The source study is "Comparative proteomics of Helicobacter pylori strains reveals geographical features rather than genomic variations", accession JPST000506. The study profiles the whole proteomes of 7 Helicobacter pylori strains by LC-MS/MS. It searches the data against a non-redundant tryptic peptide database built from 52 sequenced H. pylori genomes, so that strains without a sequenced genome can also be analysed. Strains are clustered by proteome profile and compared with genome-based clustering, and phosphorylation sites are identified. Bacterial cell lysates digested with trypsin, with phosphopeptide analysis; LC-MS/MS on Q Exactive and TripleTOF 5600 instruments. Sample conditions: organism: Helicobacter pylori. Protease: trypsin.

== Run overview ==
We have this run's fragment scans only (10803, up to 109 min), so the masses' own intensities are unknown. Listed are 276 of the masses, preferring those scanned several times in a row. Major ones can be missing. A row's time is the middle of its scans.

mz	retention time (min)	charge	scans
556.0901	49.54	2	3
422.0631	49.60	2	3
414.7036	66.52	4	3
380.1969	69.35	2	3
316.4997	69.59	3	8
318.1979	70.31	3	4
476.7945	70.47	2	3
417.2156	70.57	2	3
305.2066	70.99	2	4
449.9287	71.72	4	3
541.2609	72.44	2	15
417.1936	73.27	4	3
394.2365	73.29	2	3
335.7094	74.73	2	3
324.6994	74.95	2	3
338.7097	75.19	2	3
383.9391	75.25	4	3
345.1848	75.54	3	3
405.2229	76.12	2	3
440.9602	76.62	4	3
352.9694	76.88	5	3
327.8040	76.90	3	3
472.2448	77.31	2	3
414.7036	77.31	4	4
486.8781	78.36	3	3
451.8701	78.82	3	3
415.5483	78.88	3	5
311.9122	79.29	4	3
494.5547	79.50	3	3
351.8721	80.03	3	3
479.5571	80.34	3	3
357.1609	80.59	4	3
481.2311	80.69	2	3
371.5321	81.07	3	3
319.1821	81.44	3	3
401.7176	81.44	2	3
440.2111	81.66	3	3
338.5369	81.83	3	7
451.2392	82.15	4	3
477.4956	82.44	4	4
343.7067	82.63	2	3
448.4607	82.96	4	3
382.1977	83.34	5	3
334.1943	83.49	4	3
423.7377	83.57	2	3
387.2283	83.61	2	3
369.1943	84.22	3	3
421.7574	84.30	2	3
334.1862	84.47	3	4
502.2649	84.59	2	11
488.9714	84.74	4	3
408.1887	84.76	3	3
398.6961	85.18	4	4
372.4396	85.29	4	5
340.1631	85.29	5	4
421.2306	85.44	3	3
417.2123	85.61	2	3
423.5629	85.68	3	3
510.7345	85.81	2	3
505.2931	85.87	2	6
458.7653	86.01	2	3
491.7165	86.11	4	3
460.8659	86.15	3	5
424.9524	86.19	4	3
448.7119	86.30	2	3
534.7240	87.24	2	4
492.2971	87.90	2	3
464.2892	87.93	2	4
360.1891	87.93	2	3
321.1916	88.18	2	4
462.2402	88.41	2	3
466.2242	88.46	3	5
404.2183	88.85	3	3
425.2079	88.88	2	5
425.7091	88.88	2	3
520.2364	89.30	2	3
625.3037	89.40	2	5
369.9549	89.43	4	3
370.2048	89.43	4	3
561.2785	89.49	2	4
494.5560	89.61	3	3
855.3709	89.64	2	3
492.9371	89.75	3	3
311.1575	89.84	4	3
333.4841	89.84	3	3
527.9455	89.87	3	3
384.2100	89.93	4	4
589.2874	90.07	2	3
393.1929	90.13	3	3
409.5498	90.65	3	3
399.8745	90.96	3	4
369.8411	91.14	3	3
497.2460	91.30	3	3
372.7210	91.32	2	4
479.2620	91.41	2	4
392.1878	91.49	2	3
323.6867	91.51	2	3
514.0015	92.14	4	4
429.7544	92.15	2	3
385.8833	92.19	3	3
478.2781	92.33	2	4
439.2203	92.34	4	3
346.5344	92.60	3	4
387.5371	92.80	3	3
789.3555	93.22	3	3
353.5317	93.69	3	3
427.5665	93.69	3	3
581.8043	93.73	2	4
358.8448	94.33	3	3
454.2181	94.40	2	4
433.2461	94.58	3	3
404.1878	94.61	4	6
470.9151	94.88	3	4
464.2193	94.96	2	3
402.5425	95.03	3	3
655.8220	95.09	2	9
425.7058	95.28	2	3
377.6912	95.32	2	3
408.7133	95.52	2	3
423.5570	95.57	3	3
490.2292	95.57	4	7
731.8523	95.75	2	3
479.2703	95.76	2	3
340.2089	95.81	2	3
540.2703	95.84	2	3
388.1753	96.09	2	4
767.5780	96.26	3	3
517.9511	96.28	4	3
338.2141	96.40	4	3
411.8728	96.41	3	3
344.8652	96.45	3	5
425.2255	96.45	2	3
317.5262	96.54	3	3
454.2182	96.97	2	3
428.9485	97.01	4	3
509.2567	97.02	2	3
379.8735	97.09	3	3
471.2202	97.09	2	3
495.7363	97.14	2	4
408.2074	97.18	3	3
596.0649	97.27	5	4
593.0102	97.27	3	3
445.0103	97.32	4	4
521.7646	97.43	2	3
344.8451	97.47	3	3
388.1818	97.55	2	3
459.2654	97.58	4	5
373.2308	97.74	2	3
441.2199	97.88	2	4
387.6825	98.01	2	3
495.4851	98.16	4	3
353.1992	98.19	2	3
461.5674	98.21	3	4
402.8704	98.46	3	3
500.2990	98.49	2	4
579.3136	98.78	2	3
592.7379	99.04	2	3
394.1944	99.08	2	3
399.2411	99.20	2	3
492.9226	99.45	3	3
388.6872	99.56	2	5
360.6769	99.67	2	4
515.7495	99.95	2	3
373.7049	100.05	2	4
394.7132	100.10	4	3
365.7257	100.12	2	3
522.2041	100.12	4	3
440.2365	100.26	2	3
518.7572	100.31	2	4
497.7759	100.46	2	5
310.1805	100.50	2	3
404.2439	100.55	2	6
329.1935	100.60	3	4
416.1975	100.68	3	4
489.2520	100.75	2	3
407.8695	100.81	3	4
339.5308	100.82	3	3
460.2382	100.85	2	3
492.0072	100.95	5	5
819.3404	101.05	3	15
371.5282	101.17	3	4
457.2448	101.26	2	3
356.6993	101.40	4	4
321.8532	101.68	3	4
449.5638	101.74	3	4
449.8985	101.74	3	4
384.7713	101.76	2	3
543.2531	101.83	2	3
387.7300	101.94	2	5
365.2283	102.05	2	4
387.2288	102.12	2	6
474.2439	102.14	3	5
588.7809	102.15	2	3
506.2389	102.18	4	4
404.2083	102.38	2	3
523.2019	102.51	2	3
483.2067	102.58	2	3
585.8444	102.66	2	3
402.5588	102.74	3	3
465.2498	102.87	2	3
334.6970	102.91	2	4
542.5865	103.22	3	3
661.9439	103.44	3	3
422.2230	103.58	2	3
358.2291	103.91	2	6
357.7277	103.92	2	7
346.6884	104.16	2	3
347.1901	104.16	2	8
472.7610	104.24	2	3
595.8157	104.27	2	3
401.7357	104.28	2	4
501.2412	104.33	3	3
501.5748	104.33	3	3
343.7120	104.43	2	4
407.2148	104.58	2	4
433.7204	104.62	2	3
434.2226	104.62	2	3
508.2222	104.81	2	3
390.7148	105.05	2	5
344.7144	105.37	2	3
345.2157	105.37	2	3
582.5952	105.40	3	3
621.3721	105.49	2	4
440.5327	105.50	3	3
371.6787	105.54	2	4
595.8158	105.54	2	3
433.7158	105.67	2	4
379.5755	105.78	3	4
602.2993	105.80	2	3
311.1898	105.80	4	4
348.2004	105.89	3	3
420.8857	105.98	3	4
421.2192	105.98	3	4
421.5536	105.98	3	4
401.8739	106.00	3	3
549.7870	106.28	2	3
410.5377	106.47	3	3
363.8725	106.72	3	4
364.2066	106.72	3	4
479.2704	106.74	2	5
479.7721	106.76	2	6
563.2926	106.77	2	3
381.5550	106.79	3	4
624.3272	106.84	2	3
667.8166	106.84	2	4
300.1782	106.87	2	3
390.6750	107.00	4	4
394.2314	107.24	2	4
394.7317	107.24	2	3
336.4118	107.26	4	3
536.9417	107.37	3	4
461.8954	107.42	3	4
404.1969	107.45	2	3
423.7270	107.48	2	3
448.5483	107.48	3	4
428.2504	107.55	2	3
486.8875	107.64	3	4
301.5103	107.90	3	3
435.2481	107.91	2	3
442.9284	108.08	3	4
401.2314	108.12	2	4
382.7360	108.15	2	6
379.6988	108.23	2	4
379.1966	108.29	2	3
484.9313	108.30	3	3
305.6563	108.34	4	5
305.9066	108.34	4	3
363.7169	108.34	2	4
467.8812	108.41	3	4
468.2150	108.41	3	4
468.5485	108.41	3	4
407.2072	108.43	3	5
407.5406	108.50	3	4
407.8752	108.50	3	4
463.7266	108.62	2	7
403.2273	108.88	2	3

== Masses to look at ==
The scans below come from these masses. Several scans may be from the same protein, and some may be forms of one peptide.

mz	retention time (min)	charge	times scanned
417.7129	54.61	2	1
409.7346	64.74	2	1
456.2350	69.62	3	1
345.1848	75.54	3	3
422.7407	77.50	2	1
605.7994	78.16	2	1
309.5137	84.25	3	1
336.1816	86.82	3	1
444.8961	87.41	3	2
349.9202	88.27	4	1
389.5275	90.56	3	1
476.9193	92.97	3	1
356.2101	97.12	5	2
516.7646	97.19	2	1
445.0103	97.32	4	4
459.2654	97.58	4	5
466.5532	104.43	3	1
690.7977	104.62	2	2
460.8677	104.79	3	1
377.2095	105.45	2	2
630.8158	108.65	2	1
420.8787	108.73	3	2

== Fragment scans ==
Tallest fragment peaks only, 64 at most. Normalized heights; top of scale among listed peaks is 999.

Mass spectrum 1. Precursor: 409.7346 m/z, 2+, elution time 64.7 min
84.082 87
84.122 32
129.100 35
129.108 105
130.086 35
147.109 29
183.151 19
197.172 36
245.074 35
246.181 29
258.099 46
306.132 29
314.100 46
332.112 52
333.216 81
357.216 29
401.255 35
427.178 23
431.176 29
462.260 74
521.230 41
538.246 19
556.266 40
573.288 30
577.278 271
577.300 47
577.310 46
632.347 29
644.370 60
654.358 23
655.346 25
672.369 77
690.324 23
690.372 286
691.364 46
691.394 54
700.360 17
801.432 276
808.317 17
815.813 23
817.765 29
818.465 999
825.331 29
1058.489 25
Explained peaks:
* 818.465 = prec
* 690.372 = y6
* 577.278 = y5
* 84.082 = imm K-NH3
* 333.216 = y3
* 672.369 = b6
* 462.260 = y4
* 644.370 = a6
* 332.112 = int. DES
* 314.100 = int. DES-H2O
* 556.266 = b5-NH3
* 130.086 = y1-NH3
* 573.288 = b5
* 357.216 = b3
* 246.181 = y2
* 655.346 = b6-NH3
* 654.358 = b6-H2O
Leading candidate: KIDESVK
Reliability: almost certain

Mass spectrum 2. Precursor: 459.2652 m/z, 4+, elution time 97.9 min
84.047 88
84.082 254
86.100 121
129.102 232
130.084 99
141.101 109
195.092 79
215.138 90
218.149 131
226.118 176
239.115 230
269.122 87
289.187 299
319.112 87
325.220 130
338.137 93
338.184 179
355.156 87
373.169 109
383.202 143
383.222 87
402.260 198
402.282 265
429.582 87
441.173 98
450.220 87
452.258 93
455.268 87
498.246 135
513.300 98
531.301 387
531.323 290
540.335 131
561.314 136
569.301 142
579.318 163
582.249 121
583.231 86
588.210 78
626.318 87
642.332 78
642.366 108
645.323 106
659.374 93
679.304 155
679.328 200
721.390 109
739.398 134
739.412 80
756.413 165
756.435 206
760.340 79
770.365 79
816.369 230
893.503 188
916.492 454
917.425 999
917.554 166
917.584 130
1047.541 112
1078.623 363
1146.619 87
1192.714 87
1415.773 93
Explained peaks:
* 531.301 = b9-NH3^2+
* 1078.623 = b9
* 289.187 = y3
* 531.323 = y5
* 84.082 = imm K-NH3
* 129.102 = y1-H2O
* 756.435 = y7
* 739.398 = y7-NH3
* 218.149 = y2
* 130.084 = y1-NH3
* 513.300 = y5-H2O
* 659.374 = y6
* 1415.773 = b12-NH3
Leading candidate: [Carbamidomethyl]-KPVKPVKEDPQELAAK
Reliability: less likely
Could also be: KPVKPVK[Carbamidomethyl]EDPQELAAK - less likely; KPVK[Carbamidomethyl]PVKEDPQELAAK - less likely; KPVKPVKE[Carbamidomethyl]DPQELAAK - less likely

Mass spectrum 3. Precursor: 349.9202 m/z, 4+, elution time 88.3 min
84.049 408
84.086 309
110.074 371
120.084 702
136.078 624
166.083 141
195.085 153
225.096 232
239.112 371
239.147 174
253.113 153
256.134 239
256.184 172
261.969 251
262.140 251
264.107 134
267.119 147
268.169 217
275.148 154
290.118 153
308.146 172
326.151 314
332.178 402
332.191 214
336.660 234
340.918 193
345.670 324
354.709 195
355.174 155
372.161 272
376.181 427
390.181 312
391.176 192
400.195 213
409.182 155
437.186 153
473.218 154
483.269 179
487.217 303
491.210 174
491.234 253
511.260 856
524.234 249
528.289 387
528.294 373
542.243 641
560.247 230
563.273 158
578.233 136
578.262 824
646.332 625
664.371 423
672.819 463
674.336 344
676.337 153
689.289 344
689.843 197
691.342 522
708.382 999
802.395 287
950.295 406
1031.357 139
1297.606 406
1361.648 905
Explained peaks:
* 511.260 = b4-NH3
* 578.262 = y5
* 136.078 = imm Y
* 691.342 = b5
* 528.289 = b4
* 110.074 = imm H
* 674.336 = b5-NH3
* 689.289 = y6-NH3
* 345.670 = prec-NH3^4+
* 390.181 = y3
* 802.395 = b6-NH3
* 372.161 = y3-H2O
* 491.234 = y4
* 256.134 = b4-NH3^2+
* 560.247 = y5-H2O
* 400.195 = int. REN
* 473.218 = y4-H2O
* 253.113 = y2
* 166.083 = y1
Leading candidate: KRENYQSTHSF
Reliability: almost certain

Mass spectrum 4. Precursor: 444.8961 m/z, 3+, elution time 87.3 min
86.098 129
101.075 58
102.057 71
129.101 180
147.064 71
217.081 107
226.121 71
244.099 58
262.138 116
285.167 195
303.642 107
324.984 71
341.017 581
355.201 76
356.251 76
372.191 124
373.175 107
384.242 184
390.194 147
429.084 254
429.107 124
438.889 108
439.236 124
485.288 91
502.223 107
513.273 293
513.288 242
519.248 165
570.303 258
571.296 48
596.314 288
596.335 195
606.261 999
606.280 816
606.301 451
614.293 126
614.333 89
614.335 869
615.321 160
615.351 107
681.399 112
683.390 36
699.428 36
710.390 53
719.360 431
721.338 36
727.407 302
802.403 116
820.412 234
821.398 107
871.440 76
Explained peaks:
* 606.280 = y5
* 719.360 = y6
* 727.407 = b6
* 513.273 = b4
* 596.314 = b5-H2O
* 820.412 = y7
* 285.167 = b2
* 384.242 = b3
* 519.248 = y4
* 390.194 = y3
* 86.098 = imm L/I
* 372.191 = y3-H2O
* 262.138 = y2
* 802.403 = y7-H2O
* 438.889 = prec-H2O^3+
* 502.223 = y4-NH3
* 217.081 = int. SE
* 303.642 = y5^2+
* 373.175 = y3-NH3
* 485.288 = a4
* 614.333 = b5
* 355.201 = b6-H2O^2+
* 102.057 = imm E
* 710.390 = b6-NH3
Leading candidate: RQVETISEQDK
Reliability: about even
Could also be: RQVETLSEQDK - about even

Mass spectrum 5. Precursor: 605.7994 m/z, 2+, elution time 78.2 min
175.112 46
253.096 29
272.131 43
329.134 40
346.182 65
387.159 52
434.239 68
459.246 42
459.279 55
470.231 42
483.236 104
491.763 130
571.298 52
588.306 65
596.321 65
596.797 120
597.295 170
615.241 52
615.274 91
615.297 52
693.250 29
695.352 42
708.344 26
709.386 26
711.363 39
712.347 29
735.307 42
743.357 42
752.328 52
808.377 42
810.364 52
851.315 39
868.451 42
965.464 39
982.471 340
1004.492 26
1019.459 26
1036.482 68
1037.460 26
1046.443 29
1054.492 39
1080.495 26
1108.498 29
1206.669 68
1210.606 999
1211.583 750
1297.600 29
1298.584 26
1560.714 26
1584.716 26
Explained peaks:
* 982.471 = y8
* 597.295 = prec-NH3^2+
* 596.797 = prec-H2O^2+
* 483.236 = y8-NH3^2+
* 615.274 = b5
* 434.239 = y7^2+
* 1036.482 = b9
* 346.182 = y3
* 596.321 = y5
* 387.159 = int. DDR
* 752.328 = b6
* 272.131 = y2-NH3
* 735.307 = b6-NH3
* 711.363 = y6
* 965.464 = y8-NH3
* 1019.459 = b9-NH3
* 1080.495 = y9-NH3
Leading candidate: IDDRDHLGNR
Reliability: almost certain

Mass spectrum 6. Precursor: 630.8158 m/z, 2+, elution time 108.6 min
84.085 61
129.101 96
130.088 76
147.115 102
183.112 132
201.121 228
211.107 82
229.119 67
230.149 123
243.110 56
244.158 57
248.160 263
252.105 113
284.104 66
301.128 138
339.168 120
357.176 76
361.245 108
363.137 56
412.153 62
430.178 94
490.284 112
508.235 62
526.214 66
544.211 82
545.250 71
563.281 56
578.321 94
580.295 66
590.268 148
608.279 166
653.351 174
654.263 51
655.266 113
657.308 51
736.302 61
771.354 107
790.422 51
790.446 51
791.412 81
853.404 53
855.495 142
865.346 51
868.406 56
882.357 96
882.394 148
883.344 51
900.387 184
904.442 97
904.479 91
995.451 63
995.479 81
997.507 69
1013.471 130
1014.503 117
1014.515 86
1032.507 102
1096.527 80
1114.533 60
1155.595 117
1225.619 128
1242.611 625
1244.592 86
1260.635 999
Explained peaks:
* 248.160 = y2
* 201.121 = a2
* 900.387 = b7
* 653.351 = y5
* 608.279 = b5
* 590.268 = b5-H2O
* 1013.471 = b8
* 230.149 = y2-H2O
* 339.168 = b3-H2O
* 1014.503 = y8-H2O
* 490.284 = y4
* 361.245 = y3
* 771.354 = b6
* 147.115 = y1
* 1032.507 = y8
* 904.442 = y7
* 129.101 = y1-H2O
* 882.357 = b7-H2O
* 211.107 = b2-H2O
* 1096.527 = b9-H2O
* 130.088 = y1-NH3
* 357.176 = b3
* 229.119 = b2
* 995.451 = b8-H2O
* 1114.533 = b9
* 790.422 = y6
* 883.344 = b7-NH3
Leading candidate: EVQNHYEITK
Reliability: almost certain

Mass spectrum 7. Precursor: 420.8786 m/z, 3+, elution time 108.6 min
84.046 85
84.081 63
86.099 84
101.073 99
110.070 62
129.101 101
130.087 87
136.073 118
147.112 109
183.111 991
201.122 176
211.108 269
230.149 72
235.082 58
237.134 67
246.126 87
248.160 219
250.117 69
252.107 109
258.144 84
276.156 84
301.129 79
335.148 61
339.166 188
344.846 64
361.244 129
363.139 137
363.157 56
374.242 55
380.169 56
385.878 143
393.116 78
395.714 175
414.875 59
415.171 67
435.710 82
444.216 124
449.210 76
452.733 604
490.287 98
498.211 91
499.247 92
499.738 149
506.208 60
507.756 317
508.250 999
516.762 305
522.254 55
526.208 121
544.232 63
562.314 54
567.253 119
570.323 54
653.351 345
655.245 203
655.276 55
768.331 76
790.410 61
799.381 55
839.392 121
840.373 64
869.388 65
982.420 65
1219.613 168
The same neutral mass as scan 6, at another charge and at about the same time. Recurring here: that scan's y1, y2, y3, y4, y5 and y6.
Explained peaks:
* 508.250 = y8-NH3^2+
* 452.733 = y7^2+
* 653.351 = y5
* 507.756 = y8-H2O^2+
* 516.762 = y8^2+
* 211.108 = b2-H2O
* 248.160 = y2
* 339.166 = b3-H2O
* 201.122 = a2
* 395.714 = y6^2+
* 361.244 = y3
* 444.216 = y7-NH3^2+
* 136.073 = imm Y
* 147.112 = y1
* 129.101 = y1-H2O
* 490.287 = y4
* 130.087 = y1-NH3
* 86.099 = imm L/I
* 301.129 = int. HY
* 230.149 = y2-H2O
* 415.171 = int. NHY
* 237.134 = y4-NH3^2+
* 84.081 = imm K-NH3
* 110.070 = imm H
* 790.410 = y6
* 414.875 = prec-H2O^3+
* 380.169 = int. QNH
Leading candidate: EVQNHYEITK
Reliability: almost certain

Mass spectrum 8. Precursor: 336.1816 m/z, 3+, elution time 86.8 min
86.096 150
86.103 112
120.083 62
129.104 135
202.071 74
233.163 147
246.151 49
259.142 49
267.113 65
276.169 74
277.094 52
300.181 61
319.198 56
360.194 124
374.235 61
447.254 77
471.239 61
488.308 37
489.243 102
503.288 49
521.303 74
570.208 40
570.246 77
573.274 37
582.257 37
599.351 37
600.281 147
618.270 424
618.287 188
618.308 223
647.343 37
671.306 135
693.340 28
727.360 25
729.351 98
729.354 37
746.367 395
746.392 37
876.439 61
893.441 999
Explained peaks:
* 893.441 = y7
* 746.367 = y6
* 618.287 = y5
* 86.096 = imm L/I
* 233.163 = a2
* 600.281 = y5-H2O
* 360.194 = y3
* 489.243 = y4
* 276.169 = int. FK
* 120.083 = imm F
* 471.239 = y4-H2O
* 246.151 = y2
* 647.343 = b5
* 729.354 = y6-NH3
Leading candidate: LFKEENAR
Reliability: highly likely

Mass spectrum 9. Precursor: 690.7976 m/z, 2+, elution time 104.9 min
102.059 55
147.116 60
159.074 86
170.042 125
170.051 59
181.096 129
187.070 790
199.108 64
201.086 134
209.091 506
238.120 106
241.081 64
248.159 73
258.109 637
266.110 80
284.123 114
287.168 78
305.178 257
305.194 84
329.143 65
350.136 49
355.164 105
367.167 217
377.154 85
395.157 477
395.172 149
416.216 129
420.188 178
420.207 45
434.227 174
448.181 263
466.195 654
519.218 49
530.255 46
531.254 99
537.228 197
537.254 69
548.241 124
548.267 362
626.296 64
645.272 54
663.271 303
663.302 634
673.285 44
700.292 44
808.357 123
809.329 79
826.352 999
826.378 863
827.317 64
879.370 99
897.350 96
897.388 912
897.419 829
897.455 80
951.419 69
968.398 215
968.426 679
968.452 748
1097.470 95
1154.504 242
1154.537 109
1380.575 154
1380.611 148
Explained peaks:
* 826.352 = y7
* 897.388 = y8
* 187.070 = int. GE
* 968.426 = y9
* 466.195 = b5-H2O
* 258.109 = int. GEA
* 663.302 = y6
* 209.091 = b2-H2O
* 395.157 = b4-H2O
* 548.267 = y5
* 305.178 = y3
* 1154.504 = y11
* 537.228 = b6-H2O
* 434.227 = y4
* 201.086 = int. EA
* 416.216 = y4-H2O
* 808.357 = y7-H2O
* 284.123 = b3
* 879.370 = y8-H2O
* 1097.470 = y10
* 159.074 = int. GT
* 266.110 = b3-H2O
* 809.329 = y7-NH3
* 287.168 = y3-H2O
* 248.159 = y2
* 951.419 = y9-NH3
* 329.143 = int. GEAA
* 199.108 = a2
* 645.272 = y6-H2O
* 350.136 = int. AYD
* 530.255 = y5-H2O
* 700.292 = b7-H2O
Leading candidate: EPGEAAYDNEGTK
Reliability: almost certain

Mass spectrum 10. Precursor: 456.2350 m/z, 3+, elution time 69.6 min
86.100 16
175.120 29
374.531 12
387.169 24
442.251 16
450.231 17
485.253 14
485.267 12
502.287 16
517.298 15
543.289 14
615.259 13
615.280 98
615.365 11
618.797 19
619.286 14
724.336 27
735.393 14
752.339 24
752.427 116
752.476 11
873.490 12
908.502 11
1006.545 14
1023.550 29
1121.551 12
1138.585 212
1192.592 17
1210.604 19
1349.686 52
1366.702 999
Against scan 5, this peptide measures about 156.10 Da heavier. Shared peaks include scan 5's b5 and b6. Shifted by that mass: that scan's b9 to 1192.592 (b10 here), y3 to 502.287 (y4 here), y5 to 752.427 (y6 here), y8 to 1138.585 (y9 here).
Explained peaks:
* 1366.702 = prec
* 1138.585 = y9
* 752.427 = y6
* 615.280 = b5
* 1023.550 = y8
* 175.120 = y1
* 724.336 = a6
* 752.339 = b6
* 618.797 = y10-NH3^2+
* 450.231 = prec-H2O^3+
* 1192.592 = b10
* 502.287 = y4
* 1006.545 = y8-NH3
* 485.253 = y4-NH3
* 735.393 = y6-NH3
* 1121.551 = y9-NH3
* 615.365 = y5
Leading candidate: IDDRDHLGNRR
Reliability: almost certain

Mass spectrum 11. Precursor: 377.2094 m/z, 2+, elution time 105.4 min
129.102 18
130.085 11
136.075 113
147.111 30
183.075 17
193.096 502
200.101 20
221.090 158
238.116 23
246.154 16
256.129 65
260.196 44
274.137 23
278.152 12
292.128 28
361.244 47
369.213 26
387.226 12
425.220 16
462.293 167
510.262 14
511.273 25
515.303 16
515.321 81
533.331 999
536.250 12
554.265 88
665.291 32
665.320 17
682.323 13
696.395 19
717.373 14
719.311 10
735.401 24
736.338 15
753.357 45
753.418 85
Explained peaks:
* 533.331 = y5
* 193.096 = a2
* 462.293 = y4
* 221.090 = b2
* 136.075 = imm Y
* 753.418 = prec
* 515.321 = y5-H2O
* 256.129 = int. ATT-H2O
* 361.244 = y3
* 260.196 = y2
* 147.111 = y1
* 292.128 = b3
* 274.137 = int. ATT
* 696.395 = y6
* 129.102 = y1-H2O
* 387.226 = int. ATTL
* 130.085 = y1-NH3
Leading candidate: GYATTLK
Reliability: about even
Could also be: GYATTIK - about even

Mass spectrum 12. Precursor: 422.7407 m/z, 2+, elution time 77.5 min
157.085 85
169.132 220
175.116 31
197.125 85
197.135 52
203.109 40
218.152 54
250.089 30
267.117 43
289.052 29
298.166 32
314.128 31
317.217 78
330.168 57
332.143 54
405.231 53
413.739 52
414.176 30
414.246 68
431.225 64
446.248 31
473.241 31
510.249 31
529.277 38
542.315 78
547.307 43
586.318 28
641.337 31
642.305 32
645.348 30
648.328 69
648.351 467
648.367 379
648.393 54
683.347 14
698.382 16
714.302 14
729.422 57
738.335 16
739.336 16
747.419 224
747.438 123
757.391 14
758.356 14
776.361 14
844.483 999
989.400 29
Explained peaks:
* 648.351 = y6
* 747.419 = y7
* 169.132 = a2
* 197.125 = b2
* 317.217 = y3
* 729.422 = y7-H2O
* 218.152 = y2
* 332.143 = int. TTE
* 413.739 = prec-H2O^2+
* 547.307 = y5
* 510.249 = b5-H2O
* 698.382 = b7
Leading candidate: PVTTEVAK
Reliability: almost certain

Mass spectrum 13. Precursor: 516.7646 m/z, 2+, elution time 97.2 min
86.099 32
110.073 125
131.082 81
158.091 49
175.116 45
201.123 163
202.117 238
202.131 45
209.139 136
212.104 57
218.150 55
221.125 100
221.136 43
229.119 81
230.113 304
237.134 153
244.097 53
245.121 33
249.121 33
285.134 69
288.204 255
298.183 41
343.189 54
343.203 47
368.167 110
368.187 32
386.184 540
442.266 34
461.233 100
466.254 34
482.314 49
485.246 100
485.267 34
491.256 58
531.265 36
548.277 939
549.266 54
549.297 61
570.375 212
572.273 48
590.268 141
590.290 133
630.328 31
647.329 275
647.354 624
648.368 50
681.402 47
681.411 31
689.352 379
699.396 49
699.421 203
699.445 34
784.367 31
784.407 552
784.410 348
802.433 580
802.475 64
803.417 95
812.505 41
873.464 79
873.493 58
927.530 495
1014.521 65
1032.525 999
Explained peaks:
* 1032.525 = prec
* 548.277 = y6
* 647.354 = y7
* 784.407 = y8
* 386.184 = b3
* 230.113 = int. GTA
* 110.073 = imm H
* 368.167 = b3-H2O
* 485.246 = b4
* 221.125 = a2
* 491.256 = y5
* 212.104 = int. GTA-H2O
* 158.091 = y1-NH3
* 175.116 = y1
* 245.121 = y2-NH3
* 249.121 = b2
* 630.328 = y7-NH3
Leading candidate: TFHVGGTASR
Reliability: almost certain

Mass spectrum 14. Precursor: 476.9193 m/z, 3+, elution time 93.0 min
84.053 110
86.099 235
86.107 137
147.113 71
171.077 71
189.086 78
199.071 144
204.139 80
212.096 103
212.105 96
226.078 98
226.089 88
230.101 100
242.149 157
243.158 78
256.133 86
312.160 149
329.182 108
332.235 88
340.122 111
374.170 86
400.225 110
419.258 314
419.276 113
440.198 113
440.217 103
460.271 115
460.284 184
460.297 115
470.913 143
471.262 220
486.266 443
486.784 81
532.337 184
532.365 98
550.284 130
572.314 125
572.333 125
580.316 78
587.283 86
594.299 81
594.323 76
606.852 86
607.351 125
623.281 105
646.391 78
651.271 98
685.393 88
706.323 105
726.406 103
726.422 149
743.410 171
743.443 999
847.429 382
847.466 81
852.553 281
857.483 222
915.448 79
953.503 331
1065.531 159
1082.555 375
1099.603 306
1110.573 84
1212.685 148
Explained peaks:
* 743.443 = y6
* 486.266 = y8^2+
* 1082.555 = y9-NH3
* 953.503 = y8-H2O
* 419.258 = y3
* 1099.603 = y9
* 86.099 = imm L/I
* 857.483 = y7
* 532.337 = y4
* 242.149 = int. LQ
* 312.160 = b3-H2O
* 726.422 = y6-NH3
* 1212.685 = y10
* 199.071 = b2-H2O
* 470.913 = prec-H2O^3+
* 329.182 = int. SLQ
* 440.217 = b4-H2O
* 212.105 = int. NP
* 332.235 = y2
* 646.391 = y5
* 189.086 = a2
* 147.113 = y1
Leading candidate: ESLQNNPNLSK[Carbamidomethyl]K
Reliability: more likely than not
Could also be: ESLQNNPNLSKK[Carbamidomethyl] - less likely

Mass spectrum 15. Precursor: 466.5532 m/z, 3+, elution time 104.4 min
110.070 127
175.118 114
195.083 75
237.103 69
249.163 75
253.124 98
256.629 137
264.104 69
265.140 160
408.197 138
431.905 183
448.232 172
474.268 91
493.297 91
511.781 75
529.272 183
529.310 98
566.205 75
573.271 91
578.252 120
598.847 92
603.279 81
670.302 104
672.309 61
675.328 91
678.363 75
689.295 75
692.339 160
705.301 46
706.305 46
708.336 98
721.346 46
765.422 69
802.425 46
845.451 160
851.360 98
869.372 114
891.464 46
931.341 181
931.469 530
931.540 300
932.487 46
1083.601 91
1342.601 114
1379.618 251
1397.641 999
Explained peaks:
* 1397.641 = prec
* 529.272 = b4
* 265.140 = b4^2+
* 692.339 = b5
* 256.629 = b4-NH3^2+
* 110.070 = imm H
* 578.252 = y5
* 869.372 = y7
* 851.360 = y7-H2O
* 573.271 = b9^2+
* 689.295 = y6-NH3
* 706.305 = y6
Leading candidate: KREN[Deamidated]YQSTHSF
Reliability: about even

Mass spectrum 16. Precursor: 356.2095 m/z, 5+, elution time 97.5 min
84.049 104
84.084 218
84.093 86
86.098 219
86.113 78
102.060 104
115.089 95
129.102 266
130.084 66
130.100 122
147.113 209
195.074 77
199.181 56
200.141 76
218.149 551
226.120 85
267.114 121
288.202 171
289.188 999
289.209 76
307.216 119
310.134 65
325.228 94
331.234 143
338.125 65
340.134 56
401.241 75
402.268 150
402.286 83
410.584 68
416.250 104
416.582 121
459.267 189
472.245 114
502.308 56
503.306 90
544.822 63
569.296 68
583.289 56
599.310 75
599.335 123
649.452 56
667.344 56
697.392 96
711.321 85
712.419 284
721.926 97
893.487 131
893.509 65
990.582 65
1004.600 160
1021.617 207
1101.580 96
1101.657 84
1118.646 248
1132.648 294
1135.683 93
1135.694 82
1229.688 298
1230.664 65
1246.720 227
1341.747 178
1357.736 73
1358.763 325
Explained peaks:
* 289.188 = y3
* 218.149 = y2
* 1229.688 = b11-NH3
* 129.102 = y1-H2O
* 1118.646 = b10
* 1246.720 = b11
* 86.098 = imm L/I
* 147.113 = y1
* 1021.617 = b9
* 402.268 = y4
* 416.582 = b11^3+ iso1
* 307.216 = b3-H2O
* 472.245 = int. VKED
* 416.250 = b11^3+
* 325.228 = b3
* 226.120 = int. PQ
* 200.141 = y2-H2O
* 1357.736 = b12-H2O
* 569.296 = int. PVKED
* 130.084 = y1-NH3
* 502.308 = b9-H2O^2+
* 649.452 = b6
Leading candidate: KPVKPVKEDPQELAAK
Reliability: almost certain

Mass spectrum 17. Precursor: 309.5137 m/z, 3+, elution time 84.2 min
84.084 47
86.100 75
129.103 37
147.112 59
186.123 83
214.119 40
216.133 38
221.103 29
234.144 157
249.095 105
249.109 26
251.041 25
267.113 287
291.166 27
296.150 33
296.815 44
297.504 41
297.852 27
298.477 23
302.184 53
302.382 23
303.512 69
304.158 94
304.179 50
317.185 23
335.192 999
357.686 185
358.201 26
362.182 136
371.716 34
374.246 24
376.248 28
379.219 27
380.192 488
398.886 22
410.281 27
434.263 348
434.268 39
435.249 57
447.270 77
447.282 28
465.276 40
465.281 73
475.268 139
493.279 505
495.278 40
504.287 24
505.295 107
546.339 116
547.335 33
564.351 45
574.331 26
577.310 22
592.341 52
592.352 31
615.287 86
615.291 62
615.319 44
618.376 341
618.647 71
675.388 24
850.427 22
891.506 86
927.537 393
Explained peaks:
* 335.192 = y3
* 493.279 = b4
* 380.192 = b3
* 434.263 = y4
* 267.113 = b2
* 234.144 = y2
* 475.268 = b4-H2O
* 362.182 = b3-H2O
* 249.095 = b2-H2O
* 465.281 = a4
* 303.512 = prec-H2O^3+
* 147.112 = y1
* 592.341 = b5
* 564.351 = a5
* 216.133 = y2-H2O
* 129.103 = y1-H2O
* 547.335 = y5
* 574.331 = b5-H2O
* 675.388 = b6-H2O
* 317.185 = y3-H2O
Leading candidate: EHIIVTSK
Reliability: almost certain

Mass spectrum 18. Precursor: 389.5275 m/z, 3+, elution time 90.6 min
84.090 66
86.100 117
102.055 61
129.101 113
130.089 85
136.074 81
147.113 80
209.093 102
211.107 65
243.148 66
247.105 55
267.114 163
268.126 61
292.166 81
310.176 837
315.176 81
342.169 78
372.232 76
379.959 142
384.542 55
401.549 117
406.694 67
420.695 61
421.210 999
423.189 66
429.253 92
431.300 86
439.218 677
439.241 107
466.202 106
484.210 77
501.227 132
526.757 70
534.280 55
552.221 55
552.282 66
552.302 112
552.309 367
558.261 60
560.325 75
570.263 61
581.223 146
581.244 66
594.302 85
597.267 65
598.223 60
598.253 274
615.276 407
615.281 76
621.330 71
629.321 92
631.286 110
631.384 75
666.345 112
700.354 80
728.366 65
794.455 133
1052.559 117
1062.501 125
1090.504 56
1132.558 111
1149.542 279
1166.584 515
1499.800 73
Explained peaks:
* 421.210 = y3-H2O
* 310.176 = y2
* 439.218 = y3
* 615.276 = b5
* 598.253 = b5-NH3
* 501.227 = b4
* 129.101 = y1-H2O
* 552.302 = y4
* 666.345 = y5
* 136.074 = imm Y
* 292.166 = y2-H2O
* 147.113 = y1
* 484.210 = b4-NH3
* 526.757 = y8^2+
* 243.148 = b2
* 728.366 = b6
* 211.107 = y3-H2O^2+
* 597.267 = b5-H2O
* 420.695 = b7-NH3^2+
* 102.055 = imm E
Leading candidate: NKEENLEYK
Reliability: almost certain

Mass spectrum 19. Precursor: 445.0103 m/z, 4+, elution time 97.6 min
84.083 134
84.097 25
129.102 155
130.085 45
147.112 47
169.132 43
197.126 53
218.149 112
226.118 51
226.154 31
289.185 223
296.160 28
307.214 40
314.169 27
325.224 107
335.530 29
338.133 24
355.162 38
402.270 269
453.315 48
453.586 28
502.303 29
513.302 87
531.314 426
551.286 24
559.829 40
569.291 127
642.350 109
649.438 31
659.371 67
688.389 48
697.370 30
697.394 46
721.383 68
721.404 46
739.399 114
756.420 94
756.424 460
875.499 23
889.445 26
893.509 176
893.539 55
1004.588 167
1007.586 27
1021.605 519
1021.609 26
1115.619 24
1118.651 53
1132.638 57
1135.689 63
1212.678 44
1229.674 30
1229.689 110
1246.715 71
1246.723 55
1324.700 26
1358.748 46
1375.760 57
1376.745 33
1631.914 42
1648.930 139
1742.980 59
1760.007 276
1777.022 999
The same neutral mass as scan 16, in a different charge state and at about the same time. Recurring here: that scan's b6, b9, b10, b11, y1, y2, y3 and y4.
Explained peaks:
* 1777.022 = prec
* 1021.605 = b9
* 756.424 = y7
* 531.314 = y5
* 402.270 = y4
* 289.185 = y3
* 1004.588 = b9-NH3
* 129.102 = y1-H2O
* 1648.930 = y15
* 569.291 = int. PVKED
* 739.399 = y7-NH3
* 218.149 = y2
* 1229.689 = b11-NH3
* 642.350 = y6-NH3
* 325.224 = b3
* 513.302 = y5-H2O
* 1246.715 = b11
* 659.371 = y6
* 1375.760 = b12
* 197.126 = int. PV
* 1118.651 = b10
* 226.118 = int. PQ
* 688.389 = b12^2+
* 453.315 = b4
* 147.112 = y1
* 1358.748 = b12-NH3
* 130.085 = y1-NH3
* 169.132 = int. PV-CO
* 1631.914 = y15-NH3
* 559.829 = b10^2+
* 307.214 = b3-H2O
* 355.162 = int. PQE
* 649.438 = b6
* 226.154 = b2
* 502.303 = b9-H2O^2+
* 296.160 = int. ELA-H2O
* 314.169 = int. ELA
* 1324.700 = y12
Leading candidate: KPVKPVKEDPQELAAK
Reliability: almost certain

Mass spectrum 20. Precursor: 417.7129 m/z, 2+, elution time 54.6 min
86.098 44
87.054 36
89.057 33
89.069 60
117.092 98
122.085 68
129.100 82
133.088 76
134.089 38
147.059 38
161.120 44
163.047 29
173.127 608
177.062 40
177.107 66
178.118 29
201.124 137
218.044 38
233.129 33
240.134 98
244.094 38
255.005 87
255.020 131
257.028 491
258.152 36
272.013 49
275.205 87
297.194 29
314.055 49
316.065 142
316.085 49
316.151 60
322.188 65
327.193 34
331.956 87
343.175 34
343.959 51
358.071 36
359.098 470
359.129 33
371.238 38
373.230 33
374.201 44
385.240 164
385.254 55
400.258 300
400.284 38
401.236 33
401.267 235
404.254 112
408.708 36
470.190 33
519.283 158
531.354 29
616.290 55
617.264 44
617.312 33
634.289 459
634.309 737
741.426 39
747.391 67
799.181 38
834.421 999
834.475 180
Explained peaks:
* 834.421 = prec
* 634.309 = y5
* 173.127 = a2
* 519.283 = y4
* 201.124 = b2
* 404.254 = y3
* 275.205 = y2
* 747.391 = y6
* 316.151 = b3
* 616.290 = y5-H2O
* 86.098 = imm L/I
* 374.201 = y6^2+
* 408.708 = prec-H2O^2+
Leading candidate: SLDDEKK
Reliability: highly likely

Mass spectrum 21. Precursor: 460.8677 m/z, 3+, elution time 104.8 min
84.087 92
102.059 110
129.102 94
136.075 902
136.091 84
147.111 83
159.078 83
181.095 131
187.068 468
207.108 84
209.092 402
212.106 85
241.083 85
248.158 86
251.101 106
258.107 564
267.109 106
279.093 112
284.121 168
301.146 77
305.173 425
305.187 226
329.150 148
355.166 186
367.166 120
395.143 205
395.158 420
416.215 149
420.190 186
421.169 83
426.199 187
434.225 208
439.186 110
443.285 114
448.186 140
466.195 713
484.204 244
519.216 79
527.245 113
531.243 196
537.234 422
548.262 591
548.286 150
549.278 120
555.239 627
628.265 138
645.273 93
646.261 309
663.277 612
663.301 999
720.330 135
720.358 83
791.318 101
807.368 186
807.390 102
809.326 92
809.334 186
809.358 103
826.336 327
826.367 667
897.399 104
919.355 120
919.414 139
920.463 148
The same neutral mass as scan 9, at another charge and at about the same time. The peaks in common include that scan's b3, y2, y3, y4, y5, y6, y7 and y8.
Explained peaks:
* 663.301 = y6
* 136.075 = imm Y
* 466.195 = b5-H2O
* 826.367 = y7
* 555.239 = b6
* 548.262 = y5
* 258.107 = int. GEA
* 537.234 = b6-H2O
* 395.158 = b4-H2O
* 209.092 = b2-H2O
* 646.261 = y6-NH3
* 484.204 = b5
* 305.187 = y3
* 434.225 = y4
* 531.243 = y5-NH3
* 426.199 = int. PGEAA
* 809.334 = y7-NH3
* 284.121 = b3
* 416.215 = y4-H2O
* 527.245 = a6
* 897.399 = y8
* 129.102 = y1-H2O
* 645.273 = y6-H2O
* 248.158 = y2
* 159.078 = int. GT
* 147.111 = y1
* 421.169 = int. AAYD
Leading candidate: EPGEAAYDNEGTK
Reliability: almost certain

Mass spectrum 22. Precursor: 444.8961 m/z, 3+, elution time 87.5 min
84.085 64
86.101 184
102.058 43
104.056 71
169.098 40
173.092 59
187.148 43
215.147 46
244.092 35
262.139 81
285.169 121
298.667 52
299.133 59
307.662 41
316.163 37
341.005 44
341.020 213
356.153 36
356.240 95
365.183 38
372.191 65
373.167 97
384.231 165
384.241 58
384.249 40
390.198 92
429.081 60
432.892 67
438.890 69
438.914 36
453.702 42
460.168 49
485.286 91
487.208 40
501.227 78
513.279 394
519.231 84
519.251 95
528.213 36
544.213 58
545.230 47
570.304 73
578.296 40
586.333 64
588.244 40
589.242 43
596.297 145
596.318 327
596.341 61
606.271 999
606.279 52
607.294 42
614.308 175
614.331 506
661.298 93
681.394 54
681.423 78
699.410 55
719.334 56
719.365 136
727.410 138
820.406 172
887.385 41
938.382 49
Explained peaks:
* 606.271 = y5
* 614.331 = b5
* 513.279 = b4
* 596.318 = b5-H2O
* 820.406 = y7
* 384.231 = b3
* 727.410 = b6
* 719.365 = y6
* 285.169 = b2
* 373.167 = y3-NH3
* 356.240 = a3
* 390.198 = y3
* 485.286 = a4
* 519.231 = y4
* 262.139 = y2
* 501.227 = y4-H2O
* 438.890 = prec-H2O^3+
* 372.191 = y3-H2O
* 586.333 = a5
* 699.410 = a6
* 298.667 = b5-H2O^2+
* 460.168 = int. SEQD
* 589.242 = y5-NH3
* 307.662 = b5^2+
* 244.092 = int. QD
Leading candidate: RQVETISEQDK
Reliability: about even
Could also be: RQVETLSEQDK - about even

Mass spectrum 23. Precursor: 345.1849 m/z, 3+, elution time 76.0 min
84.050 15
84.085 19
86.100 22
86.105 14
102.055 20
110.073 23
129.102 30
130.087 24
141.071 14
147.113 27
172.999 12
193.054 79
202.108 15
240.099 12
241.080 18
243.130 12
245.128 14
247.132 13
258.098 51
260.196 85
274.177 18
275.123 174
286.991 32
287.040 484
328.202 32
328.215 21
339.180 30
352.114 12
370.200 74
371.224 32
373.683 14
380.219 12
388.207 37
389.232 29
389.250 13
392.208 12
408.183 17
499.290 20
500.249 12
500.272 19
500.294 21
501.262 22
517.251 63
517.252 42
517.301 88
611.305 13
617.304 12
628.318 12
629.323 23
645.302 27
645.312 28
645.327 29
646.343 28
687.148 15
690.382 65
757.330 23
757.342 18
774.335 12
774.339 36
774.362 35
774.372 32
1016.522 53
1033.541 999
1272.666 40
Explained peaks:
* 1033.541 = prec
* 275.123 = b2
* 517.301 = y4
* 260.196 = y2
* 370.200 = b3-H2O
* 517.252 = b4
* 388.207 = b3
* 774.362 = b6
* 371.224 = y3-H2O
* 339.180 = prec-H2O^3+
* 129.102 = y1-H2O
* 389.232 = y3
* 645.312 = b5
* 646.343 = y5
* 147.113 = y1
* 130.087 = y1-NH3
* 629.323 = y5-NH3
* 757.330 = b6-NH3
* 110.073 = imm H
* 102.055 = imm E
* 499.290 = y4-H2O
* 500.272 = y4-NH3
* 247.132 = a2
* 380.219 = y6^2+
* 628.318 = y5-H2O
Leading candidate: HHLEQELK
Reliability: almost certain

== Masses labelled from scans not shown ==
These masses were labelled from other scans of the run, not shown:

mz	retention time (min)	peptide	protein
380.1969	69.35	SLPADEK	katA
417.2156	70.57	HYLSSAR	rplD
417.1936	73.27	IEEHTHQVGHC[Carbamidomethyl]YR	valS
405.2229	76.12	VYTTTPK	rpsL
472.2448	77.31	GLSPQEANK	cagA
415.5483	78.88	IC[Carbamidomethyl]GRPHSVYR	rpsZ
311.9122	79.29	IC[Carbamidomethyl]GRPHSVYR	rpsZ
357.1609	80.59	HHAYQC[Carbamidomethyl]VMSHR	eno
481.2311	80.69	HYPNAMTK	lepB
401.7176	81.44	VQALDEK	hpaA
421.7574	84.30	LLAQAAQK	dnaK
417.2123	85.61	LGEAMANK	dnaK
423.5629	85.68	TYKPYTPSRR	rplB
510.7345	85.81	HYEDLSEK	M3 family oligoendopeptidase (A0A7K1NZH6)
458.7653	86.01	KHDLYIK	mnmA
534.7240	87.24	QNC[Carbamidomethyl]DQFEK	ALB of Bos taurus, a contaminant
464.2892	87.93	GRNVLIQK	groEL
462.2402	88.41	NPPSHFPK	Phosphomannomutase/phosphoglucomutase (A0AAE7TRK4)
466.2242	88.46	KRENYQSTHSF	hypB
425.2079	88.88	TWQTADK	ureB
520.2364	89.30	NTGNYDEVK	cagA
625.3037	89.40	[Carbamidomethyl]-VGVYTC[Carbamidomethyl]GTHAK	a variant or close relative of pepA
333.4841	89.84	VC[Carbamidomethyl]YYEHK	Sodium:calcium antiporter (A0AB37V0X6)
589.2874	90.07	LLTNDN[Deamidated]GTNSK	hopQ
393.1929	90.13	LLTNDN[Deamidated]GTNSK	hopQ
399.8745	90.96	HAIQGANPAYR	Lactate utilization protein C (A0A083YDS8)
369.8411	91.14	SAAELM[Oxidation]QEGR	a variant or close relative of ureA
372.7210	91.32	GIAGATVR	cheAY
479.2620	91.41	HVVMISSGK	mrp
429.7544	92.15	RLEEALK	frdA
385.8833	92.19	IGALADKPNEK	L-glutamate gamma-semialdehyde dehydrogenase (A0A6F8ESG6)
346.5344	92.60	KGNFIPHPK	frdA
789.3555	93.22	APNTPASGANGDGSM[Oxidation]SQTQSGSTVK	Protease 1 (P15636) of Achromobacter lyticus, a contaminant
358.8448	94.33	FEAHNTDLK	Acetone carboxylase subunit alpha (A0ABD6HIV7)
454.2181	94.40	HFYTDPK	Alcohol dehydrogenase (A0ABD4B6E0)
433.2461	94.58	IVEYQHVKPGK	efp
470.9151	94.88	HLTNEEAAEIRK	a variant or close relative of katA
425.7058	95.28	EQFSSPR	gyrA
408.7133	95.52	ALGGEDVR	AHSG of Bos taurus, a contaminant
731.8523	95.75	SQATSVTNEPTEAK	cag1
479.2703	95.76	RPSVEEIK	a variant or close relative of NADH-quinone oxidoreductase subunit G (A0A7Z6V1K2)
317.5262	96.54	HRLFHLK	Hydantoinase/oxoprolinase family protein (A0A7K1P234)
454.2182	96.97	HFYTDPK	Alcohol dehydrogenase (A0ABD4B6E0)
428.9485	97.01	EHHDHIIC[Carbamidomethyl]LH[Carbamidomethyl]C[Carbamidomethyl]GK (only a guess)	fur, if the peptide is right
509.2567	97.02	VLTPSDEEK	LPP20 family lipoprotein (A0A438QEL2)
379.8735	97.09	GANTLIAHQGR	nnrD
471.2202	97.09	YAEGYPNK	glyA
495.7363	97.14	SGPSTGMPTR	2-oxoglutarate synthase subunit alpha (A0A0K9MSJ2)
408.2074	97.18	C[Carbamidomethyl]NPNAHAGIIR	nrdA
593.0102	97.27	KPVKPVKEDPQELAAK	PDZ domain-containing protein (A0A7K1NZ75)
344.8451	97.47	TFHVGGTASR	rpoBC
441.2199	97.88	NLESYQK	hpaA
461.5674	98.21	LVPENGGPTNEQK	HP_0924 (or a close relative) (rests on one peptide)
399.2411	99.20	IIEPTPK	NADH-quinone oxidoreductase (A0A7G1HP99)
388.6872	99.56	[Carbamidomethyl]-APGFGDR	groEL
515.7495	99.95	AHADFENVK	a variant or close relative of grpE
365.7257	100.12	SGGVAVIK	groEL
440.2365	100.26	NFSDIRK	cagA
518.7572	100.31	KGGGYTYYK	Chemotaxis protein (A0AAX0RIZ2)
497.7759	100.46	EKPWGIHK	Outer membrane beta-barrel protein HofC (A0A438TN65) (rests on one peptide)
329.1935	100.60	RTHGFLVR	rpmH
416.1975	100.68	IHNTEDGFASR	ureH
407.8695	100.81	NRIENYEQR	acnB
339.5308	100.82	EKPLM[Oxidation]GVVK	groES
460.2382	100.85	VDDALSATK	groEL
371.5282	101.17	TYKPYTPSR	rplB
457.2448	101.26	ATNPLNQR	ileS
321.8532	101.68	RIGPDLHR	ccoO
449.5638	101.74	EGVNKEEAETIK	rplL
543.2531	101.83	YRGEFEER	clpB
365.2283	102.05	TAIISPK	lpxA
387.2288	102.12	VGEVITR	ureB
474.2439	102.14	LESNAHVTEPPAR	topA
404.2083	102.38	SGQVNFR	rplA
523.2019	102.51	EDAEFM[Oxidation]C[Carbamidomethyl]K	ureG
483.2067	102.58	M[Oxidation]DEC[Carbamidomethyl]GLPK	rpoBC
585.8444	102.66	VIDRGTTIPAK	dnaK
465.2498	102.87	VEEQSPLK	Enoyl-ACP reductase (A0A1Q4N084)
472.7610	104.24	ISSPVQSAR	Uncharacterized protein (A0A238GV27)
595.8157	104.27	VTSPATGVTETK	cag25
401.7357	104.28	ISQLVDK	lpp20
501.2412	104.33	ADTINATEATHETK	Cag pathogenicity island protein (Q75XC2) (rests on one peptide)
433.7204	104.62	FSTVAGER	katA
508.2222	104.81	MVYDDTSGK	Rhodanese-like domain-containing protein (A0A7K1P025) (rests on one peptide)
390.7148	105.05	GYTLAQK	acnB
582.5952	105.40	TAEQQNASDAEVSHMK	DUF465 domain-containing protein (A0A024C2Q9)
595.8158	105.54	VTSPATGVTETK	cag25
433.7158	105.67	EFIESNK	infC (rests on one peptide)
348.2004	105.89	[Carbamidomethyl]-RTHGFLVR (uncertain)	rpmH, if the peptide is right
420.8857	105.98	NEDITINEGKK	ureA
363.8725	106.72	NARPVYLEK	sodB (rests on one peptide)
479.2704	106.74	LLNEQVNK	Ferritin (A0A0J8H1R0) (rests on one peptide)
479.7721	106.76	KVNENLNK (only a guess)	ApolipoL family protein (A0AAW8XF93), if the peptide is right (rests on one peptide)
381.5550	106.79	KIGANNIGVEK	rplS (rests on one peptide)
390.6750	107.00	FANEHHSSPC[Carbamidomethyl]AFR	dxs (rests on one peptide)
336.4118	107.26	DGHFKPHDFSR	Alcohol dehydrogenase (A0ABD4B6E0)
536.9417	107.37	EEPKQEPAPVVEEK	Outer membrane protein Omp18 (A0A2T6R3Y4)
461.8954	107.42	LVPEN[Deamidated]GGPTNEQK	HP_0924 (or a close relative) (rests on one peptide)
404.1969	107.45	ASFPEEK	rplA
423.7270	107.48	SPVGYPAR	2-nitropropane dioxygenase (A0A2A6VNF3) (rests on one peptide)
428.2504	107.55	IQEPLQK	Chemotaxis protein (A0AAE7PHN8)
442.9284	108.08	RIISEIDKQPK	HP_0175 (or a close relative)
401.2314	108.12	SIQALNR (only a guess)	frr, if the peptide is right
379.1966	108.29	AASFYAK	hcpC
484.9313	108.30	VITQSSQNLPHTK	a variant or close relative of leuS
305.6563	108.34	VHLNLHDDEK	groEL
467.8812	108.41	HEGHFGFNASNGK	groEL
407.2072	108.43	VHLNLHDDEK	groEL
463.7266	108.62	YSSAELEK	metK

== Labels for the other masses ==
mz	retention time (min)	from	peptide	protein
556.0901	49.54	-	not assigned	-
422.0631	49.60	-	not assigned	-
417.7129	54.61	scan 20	SLDDEKK	bipA
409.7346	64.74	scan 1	KIDESVK	frr
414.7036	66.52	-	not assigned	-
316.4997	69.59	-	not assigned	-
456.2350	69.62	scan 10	IDDRDHLGNRR	rpoBC
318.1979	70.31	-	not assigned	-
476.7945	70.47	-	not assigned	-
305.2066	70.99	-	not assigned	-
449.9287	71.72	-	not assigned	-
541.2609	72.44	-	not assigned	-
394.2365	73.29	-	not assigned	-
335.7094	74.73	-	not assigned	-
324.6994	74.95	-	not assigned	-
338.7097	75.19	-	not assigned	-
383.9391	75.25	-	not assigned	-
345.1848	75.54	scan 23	HHLEQELK	PDZ domain-containing protein (A0A7K1NZ75)
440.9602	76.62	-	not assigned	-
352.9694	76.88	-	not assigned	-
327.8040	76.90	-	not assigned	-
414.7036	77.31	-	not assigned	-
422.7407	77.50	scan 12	PVTTEVAK	rpoBC
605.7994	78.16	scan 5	IDDRDHLGNR	rpoBC
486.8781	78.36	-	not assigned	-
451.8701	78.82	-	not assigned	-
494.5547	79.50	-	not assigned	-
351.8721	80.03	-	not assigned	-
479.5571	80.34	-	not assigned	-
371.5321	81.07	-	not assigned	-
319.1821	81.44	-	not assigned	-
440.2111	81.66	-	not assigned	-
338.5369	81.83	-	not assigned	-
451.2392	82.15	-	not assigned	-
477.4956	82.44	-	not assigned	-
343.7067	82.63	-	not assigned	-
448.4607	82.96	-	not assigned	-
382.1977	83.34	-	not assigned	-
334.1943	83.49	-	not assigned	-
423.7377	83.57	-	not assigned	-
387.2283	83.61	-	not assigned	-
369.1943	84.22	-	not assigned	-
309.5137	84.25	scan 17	EHIIVTSK	rpoBC
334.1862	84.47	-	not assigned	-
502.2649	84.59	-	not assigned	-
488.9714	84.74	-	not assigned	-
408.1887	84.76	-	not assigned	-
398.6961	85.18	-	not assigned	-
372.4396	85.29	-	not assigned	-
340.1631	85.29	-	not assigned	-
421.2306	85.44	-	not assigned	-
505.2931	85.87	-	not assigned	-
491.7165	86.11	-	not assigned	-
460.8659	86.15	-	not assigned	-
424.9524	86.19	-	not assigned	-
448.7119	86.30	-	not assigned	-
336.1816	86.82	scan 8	LFKEENAR	rpoBC
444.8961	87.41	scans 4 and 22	RQVETISEQDK (I or L uncertain)	Heme chaperone HemW (A0A518YDU6)
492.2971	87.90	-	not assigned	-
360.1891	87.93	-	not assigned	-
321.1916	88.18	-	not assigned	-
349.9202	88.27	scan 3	KRENYQSTHSF	hypB
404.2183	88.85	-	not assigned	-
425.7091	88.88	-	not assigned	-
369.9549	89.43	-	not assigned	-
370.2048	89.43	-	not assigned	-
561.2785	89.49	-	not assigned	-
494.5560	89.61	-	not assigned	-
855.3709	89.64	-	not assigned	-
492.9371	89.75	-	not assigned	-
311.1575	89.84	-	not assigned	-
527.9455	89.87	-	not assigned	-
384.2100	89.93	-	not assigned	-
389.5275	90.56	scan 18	NKEENLEYK	PDZ domain-containing protein (A0A7K1NZ75)
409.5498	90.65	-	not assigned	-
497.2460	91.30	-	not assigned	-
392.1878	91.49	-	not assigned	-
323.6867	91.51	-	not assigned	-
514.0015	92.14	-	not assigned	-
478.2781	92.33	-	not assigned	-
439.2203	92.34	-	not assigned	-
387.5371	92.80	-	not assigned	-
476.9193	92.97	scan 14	ESLQNNPNLSK[Carbamidomethyl]K (site uncertain)	hypB
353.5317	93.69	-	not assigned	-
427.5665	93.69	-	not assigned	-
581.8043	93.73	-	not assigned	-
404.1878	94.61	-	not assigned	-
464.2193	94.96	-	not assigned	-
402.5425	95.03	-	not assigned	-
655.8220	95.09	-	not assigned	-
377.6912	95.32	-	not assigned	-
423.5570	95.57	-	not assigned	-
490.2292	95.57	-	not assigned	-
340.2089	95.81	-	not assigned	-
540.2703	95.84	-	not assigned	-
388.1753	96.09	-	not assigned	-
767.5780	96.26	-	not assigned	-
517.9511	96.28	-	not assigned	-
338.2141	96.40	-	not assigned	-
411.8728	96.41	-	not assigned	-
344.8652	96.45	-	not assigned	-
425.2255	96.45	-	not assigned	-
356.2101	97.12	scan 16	KPVKPVKEDPQELAAK	PDZ domain-containing protein (A0A7K1NZ75)
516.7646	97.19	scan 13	TFHVGGTASR	rpoBC
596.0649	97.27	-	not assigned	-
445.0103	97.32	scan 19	KPVKPVKEDPQELAAK	PDZ domain-containing protein (A0A7K1NZ75)
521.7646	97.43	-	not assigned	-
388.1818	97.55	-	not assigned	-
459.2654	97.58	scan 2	[Carbamidomethyl]-KPVKPVKEDPQELAAK (only a guess)	PDZ domain-containing protein (A0A7K1NZ75), if the peptide is right
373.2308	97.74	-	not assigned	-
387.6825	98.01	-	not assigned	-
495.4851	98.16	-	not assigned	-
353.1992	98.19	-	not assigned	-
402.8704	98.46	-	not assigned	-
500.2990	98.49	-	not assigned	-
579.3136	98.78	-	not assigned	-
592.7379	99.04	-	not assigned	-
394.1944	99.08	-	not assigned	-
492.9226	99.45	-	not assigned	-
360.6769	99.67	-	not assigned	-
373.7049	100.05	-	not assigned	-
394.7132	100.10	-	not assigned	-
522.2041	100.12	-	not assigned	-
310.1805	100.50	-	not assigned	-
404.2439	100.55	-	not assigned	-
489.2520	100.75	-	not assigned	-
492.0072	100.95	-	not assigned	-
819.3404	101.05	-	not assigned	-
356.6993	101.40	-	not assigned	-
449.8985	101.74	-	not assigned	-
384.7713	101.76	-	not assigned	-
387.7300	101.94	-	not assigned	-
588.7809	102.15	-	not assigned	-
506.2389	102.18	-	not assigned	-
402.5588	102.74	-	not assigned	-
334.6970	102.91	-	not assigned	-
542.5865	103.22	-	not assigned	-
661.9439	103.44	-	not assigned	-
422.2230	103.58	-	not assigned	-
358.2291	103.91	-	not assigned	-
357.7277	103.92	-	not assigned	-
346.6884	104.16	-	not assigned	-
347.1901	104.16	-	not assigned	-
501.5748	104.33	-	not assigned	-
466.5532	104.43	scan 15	KREN[Deamidated]YQSTHSF (only a guess)	hypB, if the peptide is right
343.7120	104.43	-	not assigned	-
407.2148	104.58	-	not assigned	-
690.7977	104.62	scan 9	EPGEAAYDNEGTK	rpoBC
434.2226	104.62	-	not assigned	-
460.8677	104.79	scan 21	EPGEAAYDNEGTK	rpoBC
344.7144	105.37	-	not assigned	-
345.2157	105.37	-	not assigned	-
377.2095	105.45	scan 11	GYATTLK (I or L uncertain)	rpoBC
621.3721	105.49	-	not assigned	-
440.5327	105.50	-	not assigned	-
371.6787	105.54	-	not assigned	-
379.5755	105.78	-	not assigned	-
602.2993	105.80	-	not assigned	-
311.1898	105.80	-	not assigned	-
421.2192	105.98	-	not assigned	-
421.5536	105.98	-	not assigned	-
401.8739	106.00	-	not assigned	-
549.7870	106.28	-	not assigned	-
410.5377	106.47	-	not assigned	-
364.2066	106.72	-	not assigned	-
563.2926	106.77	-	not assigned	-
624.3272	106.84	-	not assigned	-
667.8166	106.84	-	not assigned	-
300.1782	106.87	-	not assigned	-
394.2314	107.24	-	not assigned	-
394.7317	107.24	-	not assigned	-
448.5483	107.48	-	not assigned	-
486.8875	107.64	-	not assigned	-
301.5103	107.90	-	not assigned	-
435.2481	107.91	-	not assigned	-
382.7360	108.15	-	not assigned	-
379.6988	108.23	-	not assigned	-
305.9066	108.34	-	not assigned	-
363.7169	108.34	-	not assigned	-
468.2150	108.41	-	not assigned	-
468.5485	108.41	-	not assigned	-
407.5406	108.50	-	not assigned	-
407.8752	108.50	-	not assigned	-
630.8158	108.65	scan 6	EVQNHYEITK	rpoBC
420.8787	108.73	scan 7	EVQNHYEITK	rpoBC
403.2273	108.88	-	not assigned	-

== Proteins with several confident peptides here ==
- Scans 3 and 14: 2 peptides of Hydrogenase/urease maturation factor HypB (hypB, O25560). These scans cover residues 7-18 and 232-242 of its 242 residues. Scan 15 may belong here too.
- Scans 5, 6, 7, 8, 9, 10, 11, 12, 13, 17 and 21: 9 peptides of Bifunctional DNA-directed RNA polymerase subunit beta-beta' (rpoBC, O25806). These scans cover residues 387-394, 454-464, 1034-1043, 1528-1540, 1778-1784, 2299-2308, 2684-2691 and 2794-2801 of its 2890 residues.
- Scans 16, 18, 19 and 23: 3 peptides of PDZ domain-containing protein (F7218_02155, A0A7K1NZ75). These scans cover residues 32-47, 275-283 and 392-399 of its 459 residues. Scan 2 may belong here too.